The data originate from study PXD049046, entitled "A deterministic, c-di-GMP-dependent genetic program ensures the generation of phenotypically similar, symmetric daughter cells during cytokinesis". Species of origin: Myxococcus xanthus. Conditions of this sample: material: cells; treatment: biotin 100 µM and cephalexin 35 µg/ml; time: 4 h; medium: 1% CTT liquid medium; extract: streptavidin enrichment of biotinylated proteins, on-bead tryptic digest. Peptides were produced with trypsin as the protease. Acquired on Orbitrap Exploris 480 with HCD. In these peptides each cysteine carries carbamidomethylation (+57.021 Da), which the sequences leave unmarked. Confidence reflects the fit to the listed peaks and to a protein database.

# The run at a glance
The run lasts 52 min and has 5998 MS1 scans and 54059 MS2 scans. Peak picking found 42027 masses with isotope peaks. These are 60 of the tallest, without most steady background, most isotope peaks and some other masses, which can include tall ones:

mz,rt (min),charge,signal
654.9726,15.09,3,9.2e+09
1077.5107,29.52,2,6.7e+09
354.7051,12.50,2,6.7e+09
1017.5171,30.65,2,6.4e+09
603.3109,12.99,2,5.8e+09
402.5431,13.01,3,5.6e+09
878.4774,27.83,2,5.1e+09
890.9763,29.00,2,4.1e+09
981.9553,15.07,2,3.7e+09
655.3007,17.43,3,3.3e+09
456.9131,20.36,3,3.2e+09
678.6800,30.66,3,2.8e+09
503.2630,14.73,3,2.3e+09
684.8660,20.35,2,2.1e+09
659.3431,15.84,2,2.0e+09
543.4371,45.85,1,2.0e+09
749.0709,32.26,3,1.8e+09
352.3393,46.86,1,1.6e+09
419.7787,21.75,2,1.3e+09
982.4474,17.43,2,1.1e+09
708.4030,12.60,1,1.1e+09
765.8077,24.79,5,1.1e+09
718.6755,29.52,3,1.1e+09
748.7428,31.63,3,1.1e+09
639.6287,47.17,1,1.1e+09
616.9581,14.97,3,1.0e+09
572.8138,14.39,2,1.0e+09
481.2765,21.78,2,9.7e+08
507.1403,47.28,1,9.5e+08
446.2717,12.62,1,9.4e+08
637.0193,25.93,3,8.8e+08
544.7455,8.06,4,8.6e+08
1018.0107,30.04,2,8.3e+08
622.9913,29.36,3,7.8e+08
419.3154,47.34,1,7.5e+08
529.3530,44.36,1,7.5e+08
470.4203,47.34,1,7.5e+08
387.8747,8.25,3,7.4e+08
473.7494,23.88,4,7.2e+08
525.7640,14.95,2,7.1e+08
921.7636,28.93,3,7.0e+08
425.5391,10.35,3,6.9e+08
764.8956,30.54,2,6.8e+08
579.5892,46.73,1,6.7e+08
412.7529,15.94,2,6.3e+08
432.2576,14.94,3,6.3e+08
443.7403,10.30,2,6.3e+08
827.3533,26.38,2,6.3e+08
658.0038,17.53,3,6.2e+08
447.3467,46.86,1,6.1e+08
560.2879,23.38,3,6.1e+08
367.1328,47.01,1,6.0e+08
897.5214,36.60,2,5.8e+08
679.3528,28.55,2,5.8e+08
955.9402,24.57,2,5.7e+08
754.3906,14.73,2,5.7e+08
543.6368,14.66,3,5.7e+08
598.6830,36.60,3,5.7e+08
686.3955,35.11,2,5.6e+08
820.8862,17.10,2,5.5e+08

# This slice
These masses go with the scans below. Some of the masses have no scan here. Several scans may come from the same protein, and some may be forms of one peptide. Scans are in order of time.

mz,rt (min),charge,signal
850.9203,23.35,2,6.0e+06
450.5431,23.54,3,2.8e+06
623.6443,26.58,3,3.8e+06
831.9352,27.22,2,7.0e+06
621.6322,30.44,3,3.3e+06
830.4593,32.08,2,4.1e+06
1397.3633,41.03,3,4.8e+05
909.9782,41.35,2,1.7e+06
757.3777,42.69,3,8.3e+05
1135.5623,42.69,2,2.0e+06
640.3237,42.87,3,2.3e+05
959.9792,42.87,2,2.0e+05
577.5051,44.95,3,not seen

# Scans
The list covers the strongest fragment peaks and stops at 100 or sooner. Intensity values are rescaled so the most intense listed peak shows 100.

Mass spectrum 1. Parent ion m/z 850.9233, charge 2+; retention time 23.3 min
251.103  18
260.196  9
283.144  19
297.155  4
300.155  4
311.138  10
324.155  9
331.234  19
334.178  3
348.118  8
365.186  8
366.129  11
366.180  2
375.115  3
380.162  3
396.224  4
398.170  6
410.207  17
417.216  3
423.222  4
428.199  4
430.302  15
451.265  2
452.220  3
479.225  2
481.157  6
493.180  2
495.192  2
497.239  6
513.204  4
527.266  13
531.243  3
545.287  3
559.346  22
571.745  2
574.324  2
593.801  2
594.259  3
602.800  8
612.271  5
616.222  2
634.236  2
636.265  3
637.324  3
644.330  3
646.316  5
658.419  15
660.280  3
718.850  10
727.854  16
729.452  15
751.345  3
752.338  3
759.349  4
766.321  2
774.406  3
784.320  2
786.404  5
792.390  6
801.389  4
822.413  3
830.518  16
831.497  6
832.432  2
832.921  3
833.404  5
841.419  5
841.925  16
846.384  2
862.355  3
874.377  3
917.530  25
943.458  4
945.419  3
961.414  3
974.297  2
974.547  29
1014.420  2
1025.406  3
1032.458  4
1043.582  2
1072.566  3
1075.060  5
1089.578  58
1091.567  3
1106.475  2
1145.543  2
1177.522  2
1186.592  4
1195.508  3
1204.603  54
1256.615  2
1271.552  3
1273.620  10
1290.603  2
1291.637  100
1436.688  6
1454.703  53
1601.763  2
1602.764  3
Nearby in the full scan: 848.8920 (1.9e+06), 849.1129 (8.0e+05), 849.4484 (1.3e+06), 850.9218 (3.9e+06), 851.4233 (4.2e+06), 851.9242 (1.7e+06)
Fragment annotation: y2 +IK (260.196) | y3 +A (331.234) | y4 +V (430.302) | y5 +E (559.346) | y6 +V (658.419) | y7 +A (729.452) | y9 +ST (917.530) | y10 +G (974.547) | y11 +N(deam) (1089.578) | y11++ (545.287) | y12 +D (1204.603) | y12++ (602.800) | y13 +S (1291.637) | y13++ (646.316) | y14 +Y (1454.703) | y14++ (727.854) | y15 +F (1601.763) | y15++ (801.389) | b3 +VFY (410.207) | b4 +S (497.239) | b5 +D (612.271) | b7 +N(deam)G (784.320) | b12 (1271.552) | y12-H2O (1186.592) | y12-H2O++ (593.801) | y13-H2O (1273.620) | y13-H2O++ (637.324) | y14-H2O (1436.688) | y14-H2O++ (718.850) | y15-H2O++ (792.390) | b4-H2O (479.225) | b5-H2O (594.259) | p-H2O++ (841.925) | YS internal (251.103) | FY-CO internal (283.144) | AVE internal (300.155) | FY internal (311.138) | YSD-H2O internal (348.118) | YSD internal (366.129) | SDN(deam)G internal (375.115) | FYS-H2O internal (380.162) | FYS internal (398.170) | YSDN(deam) internal (481.157) | y15 13C (1602.764)
Suggested sequence: VFYSDN(deam)GSTAVEVAIK
Assignment confidence: 99%
Could also be: none
Source protein: Adenosylmethionine-8-amino-7-oxononanoate aminotransferase (bioA, Q1DFH5)

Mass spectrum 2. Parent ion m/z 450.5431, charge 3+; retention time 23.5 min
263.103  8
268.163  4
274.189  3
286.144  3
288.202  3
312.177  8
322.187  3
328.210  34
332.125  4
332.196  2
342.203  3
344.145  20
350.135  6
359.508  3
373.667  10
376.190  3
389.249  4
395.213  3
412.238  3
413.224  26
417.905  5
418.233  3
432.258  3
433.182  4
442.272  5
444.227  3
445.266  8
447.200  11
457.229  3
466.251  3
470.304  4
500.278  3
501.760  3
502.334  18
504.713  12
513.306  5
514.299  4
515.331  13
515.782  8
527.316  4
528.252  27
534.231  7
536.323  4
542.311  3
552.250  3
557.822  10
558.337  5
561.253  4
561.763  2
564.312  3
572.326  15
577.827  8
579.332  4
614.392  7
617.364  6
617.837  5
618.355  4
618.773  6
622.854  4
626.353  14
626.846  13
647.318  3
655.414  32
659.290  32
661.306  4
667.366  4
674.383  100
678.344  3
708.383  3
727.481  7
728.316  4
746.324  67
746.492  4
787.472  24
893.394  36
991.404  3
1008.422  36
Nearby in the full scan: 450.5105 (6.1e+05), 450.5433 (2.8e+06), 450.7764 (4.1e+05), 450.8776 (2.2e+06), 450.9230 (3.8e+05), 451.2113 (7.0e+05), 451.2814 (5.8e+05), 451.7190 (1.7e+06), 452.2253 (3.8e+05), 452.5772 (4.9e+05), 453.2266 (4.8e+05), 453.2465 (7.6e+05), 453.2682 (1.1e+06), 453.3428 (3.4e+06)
Fragment annotation: y2 +HR (312.177) | y3 +T (413.224) | y4 +D (528.252) | y5 +M (659.290) | y6 +S (746.324) | y6++ (373.667) | y7 +F (893.394) | y7++ (447.200) | y8 +D (1008.422) | y8++ (504.713) | y9++ +L (561.253) | y10++ +D (618.773) | b3 +IDL (342.203) | b4 +D (457.229) | y3-H2O (395.213) | y6-H2O (728.316) | y8-NH3 (991.404) | y9-H2O++ (552.250) | DFS-H2O internal (332.125) | DLD internal (344.145) | DFS internal (350.135)
Suggested sequence: IDLDFSMDTHR
Assignment confidence: 99%
Could also be: none
Source protein: Uncharacterized protein (MXAN_6981, Q1CWX8)

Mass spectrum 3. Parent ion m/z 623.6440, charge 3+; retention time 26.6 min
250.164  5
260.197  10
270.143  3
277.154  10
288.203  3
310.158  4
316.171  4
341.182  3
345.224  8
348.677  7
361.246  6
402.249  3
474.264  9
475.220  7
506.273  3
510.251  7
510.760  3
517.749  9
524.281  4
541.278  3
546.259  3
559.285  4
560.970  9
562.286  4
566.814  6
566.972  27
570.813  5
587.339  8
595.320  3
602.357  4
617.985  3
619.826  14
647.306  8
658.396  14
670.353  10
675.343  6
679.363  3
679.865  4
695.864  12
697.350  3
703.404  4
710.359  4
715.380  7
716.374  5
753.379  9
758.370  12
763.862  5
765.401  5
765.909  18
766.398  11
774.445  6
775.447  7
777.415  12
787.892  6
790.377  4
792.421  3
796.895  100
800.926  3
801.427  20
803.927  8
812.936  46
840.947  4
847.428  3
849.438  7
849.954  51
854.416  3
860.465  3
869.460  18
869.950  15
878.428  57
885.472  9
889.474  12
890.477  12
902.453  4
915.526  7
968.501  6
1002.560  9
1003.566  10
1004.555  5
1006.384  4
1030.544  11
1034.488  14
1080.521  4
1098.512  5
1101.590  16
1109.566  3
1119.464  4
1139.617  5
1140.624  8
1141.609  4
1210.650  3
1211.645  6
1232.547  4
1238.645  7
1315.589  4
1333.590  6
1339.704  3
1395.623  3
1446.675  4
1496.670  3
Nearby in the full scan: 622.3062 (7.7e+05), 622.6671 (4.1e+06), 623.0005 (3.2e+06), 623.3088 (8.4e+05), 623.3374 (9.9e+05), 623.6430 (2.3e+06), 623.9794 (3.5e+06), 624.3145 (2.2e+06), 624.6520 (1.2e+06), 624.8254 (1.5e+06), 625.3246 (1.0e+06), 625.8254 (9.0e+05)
Fragment annotation: y2 +IK (260.197) | y3 +T (361.246) | y11++ (695.864) | y12++ +D (753.379) | y13++ +S (796.895) | y14++ +Y (878.428) | b2 +IY (277.154) | b11 (1395.623) | y13-H2O++ (787.892)
Suggested sequence: IYSDEEMREELLTIK
Assignment confidence: 60%
Could also be: IYSDEEMREELITIK (30%)
Mass alone cannot separate the I and L versions.
Source protein: Uncharacterized protein (MXAN_6981, Q1CWX8)

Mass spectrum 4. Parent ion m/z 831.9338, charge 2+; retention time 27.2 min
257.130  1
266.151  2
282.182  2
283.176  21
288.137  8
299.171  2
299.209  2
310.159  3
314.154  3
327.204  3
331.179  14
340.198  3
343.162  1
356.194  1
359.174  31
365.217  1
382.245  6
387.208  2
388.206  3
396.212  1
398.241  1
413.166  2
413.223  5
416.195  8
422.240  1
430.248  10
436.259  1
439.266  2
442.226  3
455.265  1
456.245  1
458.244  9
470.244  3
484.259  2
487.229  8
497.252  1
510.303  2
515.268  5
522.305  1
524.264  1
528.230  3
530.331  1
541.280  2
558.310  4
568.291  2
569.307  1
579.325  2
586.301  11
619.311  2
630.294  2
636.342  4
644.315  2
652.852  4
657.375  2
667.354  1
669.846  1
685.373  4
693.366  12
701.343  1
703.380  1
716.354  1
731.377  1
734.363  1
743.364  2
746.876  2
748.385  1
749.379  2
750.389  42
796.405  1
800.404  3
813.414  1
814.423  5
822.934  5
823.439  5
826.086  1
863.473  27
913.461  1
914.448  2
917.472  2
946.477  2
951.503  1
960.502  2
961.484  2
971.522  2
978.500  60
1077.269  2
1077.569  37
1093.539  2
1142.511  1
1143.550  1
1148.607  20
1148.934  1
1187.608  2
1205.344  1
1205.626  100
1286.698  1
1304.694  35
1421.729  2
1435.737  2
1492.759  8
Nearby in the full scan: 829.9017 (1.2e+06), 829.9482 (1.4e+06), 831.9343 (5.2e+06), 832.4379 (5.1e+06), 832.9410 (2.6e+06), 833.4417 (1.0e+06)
Fragment annotation: y4 (522.305) | y5 +G (579.325) | y6 +G (636.342) | y7 +G (693.366) | y8 +G (750.389) | y9 +L (863.473) | y10 +D (978.500) | y11 +V (1077.569) | y12 +A (1148.607) | y13 +G (1205.626) | y14 +V (1304.694) | y14++ (652.852) | y15 +M (1435.737) | y16 +G (1492.759) | y16++ (746.876) | b4 (359.174) | b5 +V (458.244) | b6 +G (515.268) | b7 +A (586.301) | b8 +V (685.373) | b9 +D (800.404) | y13-H2O (1187.608) | b6-H2O (497.252) | b7-H2O (568.291) | b8-H2O (667.354) | a4 (331.179) | a5 (430.248) | a7 (558.310) | a8 (657.375) | p-H2O++ (822.934) | VGM internal (288.137) | VGAV internal (327.204) | GAVD internal (343.162) | VGMV internal (387.208) | p-H2O++ 13C (823.439)
Suggested sequence: AVGMVGAVDLGGGGYLAR
Assignment confidence: 99%
Could also be: none
Source protein: Adenosylmethionine-8-amino-7-oxononanoate aminotransferase (bioA, Q1DFH5)

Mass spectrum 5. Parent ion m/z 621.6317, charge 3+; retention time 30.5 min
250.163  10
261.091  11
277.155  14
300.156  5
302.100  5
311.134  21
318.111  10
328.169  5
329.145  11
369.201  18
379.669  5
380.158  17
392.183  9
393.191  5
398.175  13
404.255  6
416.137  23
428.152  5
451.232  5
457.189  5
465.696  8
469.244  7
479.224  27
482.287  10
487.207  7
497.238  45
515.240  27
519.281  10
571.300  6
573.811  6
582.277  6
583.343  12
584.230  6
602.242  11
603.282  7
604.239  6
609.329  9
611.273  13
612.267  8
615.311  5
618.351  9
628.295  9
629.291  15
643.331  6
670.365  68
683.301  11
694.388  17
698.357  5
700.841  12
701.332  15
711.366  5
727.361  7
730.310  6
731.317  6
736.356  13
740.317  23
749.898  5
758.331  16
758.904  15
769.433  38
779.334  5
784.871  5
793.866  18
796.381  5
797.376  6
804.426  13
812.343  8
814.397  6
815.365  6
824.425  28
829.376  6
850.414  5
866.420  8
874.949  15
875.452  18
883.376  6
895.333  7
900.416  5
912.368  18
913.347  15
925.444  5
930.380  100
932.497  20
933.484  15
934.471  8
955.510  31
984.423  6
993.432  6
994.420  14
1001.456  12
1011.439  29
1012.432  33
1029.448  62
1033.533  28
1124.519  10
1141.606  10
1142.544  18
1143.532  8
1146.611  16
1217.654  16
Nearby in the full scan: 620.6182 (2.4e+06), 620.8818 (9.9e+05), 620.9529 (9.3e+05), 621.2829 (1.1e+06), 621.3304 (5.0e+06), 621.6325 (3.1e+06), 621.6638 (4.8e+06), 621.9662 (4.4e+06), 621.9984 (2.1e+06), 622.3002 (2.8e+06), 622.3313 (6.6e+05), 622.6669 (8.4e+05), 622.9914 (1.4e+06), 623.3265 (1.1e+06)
Fragment annotation: y3 +GHR (369.201) | y4 +L (482.287) | y6 +ST (670.365) | y7 +V (769.433) | y8 +W (955.510) | y9 +W (1141.606) | y9++ (571.300) | y11++ +GS (643.331) | y12++ +N(deam) (700.841) | y13++ +A (736.356) | y14++ +D (793.866) | y15++ +L (850.414) | b2 +YL (277.155) | b3 +D (392.183) | y13-H2O++ (727.361) | y14-H2O++ (784.871)
Suggested sequence: YLDAN(deam)GSWWVSTLGHR
Assignment confidence: 98%
Could also be: none
Source protein: Adenosylmethionine-8-amino-7-oxononanoate aminotransferase (bioA, Q1DFH5)

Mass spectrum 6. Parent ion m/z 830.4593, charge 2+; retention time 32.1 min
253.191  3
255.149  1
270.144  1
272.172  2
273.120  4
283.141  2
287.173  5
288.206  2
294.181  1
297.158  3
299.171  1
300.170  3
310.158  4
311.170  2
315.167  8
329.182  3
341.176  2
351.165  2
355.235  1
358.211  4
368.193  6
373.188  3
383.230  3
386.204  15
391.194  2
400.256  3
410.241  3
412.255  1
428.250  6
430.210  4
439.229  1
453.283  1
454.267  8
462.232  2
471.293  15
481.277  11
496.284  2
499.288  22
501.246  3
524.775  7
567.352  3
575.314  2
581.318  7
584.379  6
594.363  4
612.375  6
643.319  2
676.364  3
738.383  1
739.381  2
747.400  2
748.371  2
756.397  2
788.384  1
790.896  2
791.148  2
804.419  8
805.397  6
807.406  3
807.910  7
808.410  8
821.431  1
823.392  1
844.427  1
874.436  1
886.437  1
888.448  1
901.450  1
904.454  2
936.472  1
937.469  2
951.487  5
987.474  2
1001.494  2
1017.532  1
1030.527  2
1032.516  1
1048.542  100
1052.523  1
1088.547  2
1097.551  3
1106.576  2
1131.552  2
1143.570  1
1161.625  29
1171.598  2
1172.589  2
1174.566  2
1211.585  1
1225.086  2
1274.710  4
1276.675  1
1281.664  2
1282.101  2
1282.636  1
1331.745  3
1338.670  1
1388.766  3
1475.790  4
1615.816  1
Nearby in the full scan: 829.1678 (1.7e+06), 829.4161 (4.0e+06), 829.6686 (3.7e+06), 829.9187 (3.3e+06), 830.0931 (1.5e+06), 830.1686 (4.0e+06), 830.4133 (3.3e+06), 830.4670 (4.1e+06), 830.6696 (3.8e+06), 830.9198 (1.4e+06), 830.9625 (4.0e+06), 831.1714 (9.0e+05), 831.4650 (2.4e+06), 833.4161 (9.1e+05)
Fragment annotation: y3 +SER (391.194) | y4 +A (462.232) | y5 +L (575.314) | y6 +T (676.364) | y7 +A (747.400) | y8 +G (804.419) | y9 +F (951.487) | y10 +P (1048.542) | y10++ (524.775) | y11 +L (1161.625) | y11++ (581.318) | y12 +I (1274.710) | y13 +G (1331.745) | y14 +G (1388.766) | y15 +S (1475.790) | b4 (329.182) | b5 +G (386.204) | b6 +I (499.288) | b7 +L (612.375) | y3-H2O (373.188) | y10-H2O (1030.527) | b4-H2O (311.170) | b5-H2O (368.193) | b6-H2O (481.277) | b7-H2O (594.363) | a5 (358.211) | a6 (471.293) | a7 (584.379) | LSGG internal (315.167)
Suggested sequence: ALSGGILPFGATLASER
Assignment confidence: 99%
Could also be: none
Source protein: Adenosylmethionine-8-amino-7-oxononanoate aminotransferase (bioA, Q1DFH5)

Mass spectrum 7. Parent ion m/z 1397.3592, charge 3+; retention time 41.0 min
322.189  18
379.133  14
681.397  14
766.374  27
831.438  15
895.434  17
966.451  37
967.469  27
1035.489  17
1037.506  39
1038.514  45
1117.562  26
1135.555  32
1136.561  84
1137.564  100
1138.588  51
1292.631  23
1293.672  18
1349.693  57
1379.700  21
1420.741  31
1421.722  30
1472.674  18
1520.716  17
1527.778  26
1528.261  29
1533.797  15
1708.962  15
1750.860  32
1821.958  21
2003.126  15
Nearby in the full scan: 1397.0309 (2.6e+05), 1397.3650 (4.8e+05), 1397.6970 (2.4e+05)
Fragment annotation: nothing assigned
Suggested sequence: no peptide assigned

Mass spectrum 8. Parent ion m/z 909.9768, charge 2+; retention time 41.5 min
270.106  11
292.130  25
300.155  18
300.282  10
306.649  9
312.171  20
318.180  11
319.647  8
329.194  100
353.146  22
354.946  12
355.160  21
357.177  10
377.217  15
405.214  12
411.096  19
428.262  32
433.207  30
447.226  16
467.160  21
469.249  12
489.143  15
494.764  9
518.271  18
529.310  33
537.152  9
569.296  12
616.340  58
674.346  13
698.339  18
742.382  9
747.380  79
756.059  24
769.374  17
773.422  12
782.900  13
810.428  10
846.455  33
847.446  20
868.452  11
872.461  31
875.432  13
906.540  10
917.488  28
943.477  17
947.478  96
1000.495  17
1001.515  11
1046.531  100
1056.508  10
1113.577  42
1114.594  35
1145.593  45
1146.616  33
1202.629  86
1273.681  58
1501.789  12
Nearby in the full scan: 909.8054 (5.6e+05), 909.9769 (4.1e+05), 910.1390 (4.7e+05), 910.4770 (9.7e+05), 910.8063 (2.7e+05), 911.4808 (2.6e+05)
Fragment annotation: y8 (947.478) | y9 +V (1046.531) | y10 +V (1145.593) | y11 +G (1202.629) | y12 +A (1273.681) | y14 +DL (1501.789) | b3 +FAV (318.180) | b4 +D (433.207) | b7 +LAG (674.346) | b8 +V (773.422) | y14-H2O++ (742.382) | DLA internal (300.155) | DLAG internal (357.177)
Suggested sequence: FAVDLAGVVPDMLCLAK
Assignment confidence: 90%
Could also be: none
Source protein: Adenosylmethionine-8-amino-7-oxononanoate aminotransferase (bioA, Q1DFH5)
Looks chimeric with: AGYLPQEIAGLPDGTVVEAVMSTVPGR/3 at m/z 909.80, with b3 (292.130) | y3 (329.194) | b4 (405.214) | y4 (428.262) | y5 (529.310) | y6 (616.340) | y7 (747.380) | y8 (846.455) | y9 (917.488)

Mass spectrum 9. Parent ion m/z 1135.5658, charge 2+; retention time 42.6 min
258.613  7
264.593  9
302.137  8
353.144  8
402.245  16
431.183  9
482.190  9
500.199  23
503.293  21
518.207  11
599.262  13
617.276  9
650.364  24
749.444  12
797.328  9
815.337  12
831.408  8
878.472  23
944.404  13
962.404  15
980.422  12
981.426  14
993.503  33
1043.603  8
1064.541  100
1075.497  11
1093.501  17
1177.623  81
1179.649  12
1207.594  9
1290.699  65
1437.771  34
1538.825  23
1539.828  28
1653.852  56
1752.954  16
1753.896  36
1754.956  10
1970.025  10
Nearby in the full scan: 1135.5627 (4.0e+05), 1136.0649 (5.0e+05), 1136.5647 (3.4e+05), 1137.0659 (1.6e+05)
Fragment annotation: y4 (402.245) | y5 +T (503.293) | y6 +F (650.364) | y7 +V (749.444) | y8 +E (878.472) | y9 +D (993.503) | y10 +A (1064.541) | y11 +I (1177.623) | y12 +L (1290.699) | y13 +F (1437.771) | y14 +T (1538.825) | y15 +D (1653.852) | b3 +EAT (302.137) | b5 +SE (518.207) | b6 +V (617.276) | b9 +DTF (980.422) | b10 +L (1093.501) | b5-H2O (500.199) | b6-H2O (599.262) | b8-H2O (815.337) | b9-H2O (962.404) | b10-H2O (1075.497) | b9 13C (981.426) | y14 13C (1539.828)
Suggested sequence: EATSEVDTFLIADEVFTGLGR
Assignment confidence: 99%
Could also be: none
Source protein: Adenosylmethionine-8-amino-7-oxononanoate aminotransferase (bioA, Q1DFH5)

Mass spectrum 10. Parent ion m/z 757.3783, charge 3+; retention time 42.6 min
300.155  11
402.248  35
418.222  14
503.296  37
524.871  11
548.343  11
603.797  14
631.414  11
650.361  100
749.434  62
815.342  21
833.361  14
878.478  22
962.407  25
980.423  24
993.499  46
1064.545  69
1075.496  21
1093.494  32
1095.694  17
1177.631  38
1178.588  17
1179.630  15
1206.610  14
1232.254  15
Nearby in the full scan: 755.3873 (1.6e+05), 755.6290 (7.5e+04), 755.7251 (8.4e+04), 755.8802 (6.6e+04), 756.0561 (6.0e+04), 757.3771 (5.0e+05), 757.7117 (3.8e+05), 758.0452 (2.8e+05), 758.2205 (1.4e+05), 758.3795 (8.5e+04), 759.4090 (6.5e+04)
Same neutral mass as scan 9, at another charge and at about the same time. The peaks in common include scan 9's y4, y5, y6, y7, y8, y9, y10 and y11.
Fragment annotation: y4 (402.248) | y5 +T (503.296) | y6 +F (650.361) | y7 +V (749.434) | y8 +E (878.478) | y9 +D (993.499) | y10 +A (1064.545) | y11 +I (1177.631) | b8 (833.361) | b9 +F (980.423) | b10 +L (1093.494) | b11 +I (1206.610) | b8-H2O (815.342) | b9-H2O (962.407) | b10-H2O (1075.496) | IAD internal (300.155)
Suggested sequence: EATSEVDTFLIADEVFTGLGR
Assignment confidence: 99%
Could also be: none
Source protein: Adenosylmethionine-8-amino-7-oxononanoate aminotransferase (bioA, Q1DFH5)

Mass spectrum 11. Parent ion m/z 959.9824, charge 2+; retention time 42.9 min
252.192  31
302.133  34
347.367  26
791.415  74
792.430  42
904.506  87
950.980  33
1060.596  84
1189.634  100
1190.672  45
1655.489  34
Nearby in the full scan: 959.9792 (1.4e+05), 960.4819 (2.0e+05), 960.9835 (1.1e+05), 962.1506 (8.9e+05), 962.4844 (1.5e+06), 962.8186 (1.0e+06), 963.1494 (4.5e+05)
Fragment annotation: y8 (791.415) | y9 +I (904.506) | y11 +GV (1060.596) | y12 +E (1189.634) | b3 +EAT (302.133) | p-H2O++ (950.980)
Suggested sequence: EATEADIEGVIAAFANAAR
Assignment confidence: 90%
Could also be: none
Source protein: Oxidoreductase (BHS09_16580, A0AAE6G072)

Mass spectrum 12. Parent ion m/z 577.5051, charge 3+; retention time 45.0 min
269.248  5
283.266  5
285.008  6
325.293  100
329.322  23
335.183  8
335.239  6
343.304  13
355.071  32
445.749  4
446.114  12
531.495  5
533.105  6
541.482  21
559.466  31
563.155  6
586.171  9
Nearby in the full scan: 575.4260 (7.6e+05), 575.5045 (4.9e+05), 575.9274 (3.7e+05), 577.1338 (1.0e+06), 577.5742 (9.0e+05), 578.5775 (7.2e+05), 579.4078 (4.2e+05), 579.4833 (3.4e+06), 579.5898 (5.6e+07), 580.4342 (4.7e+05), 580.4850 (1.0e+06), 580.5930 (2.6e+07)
Fragment annotation: nothing assigned
Suggested sequence: not identified

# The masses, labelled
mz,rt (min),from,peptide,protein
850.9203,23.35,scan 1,VFYSDN(deam)GSTAVEVAIK,bioA
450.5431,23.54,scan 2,IDLDFSMDTHR,Uncharacterized protein (Q1CWX8)
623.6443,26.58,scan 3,IYSDEEMREELLTIK (I or L uncertain),Uncharacterized protein (Q1CWX8)
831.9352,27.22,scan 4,AVGMVGAVDLGGGGYLAR,bioA
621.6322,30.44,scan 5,YLDAN(deam)GSWWVSTLGHR,bioA
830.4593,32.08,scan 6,ALSGGILPFGATLASER,bioA
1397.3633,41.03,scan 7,unknown,-
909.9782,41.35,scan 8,FAVDLAGVVPDMLCLAK,bioA
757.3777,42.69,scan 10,EATSEVDTFLIADEVFTGLGR,bioA
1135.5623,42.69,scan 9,EATSEVDTFLIADEVFTGLGR,bioA
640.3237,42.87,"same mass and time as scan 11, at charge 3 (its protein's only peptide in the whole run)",EATEADIEGVIAAFANAAR,Oxidoreductase (A0AAE6G072) (rests on one peptide)
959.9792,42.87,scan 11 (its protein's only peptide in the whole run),EATEADIEGVIAAFANAAR,Oxidoreductase (A0AAE6G072) (rests on one peptide)
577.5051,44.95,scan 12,unknown,-

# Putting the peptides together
- Scans 1, 4, 5, 6, 8, 9 and 10: 6 peptides of Adenosylmethionine-8-amino-7-oxononanoate aminotransferase (bioA, Q1DFH5). These scans cover residues 49-64, 120-135, 244-264, 269-302 and 373-390 of its 443 residues.
- Scans 2 and 3: 2 peptides of Uncharacterized protein (MXAN_6981, Q1CWX8). These scans cover residues 67-81 and 177-187 of its 209 residues.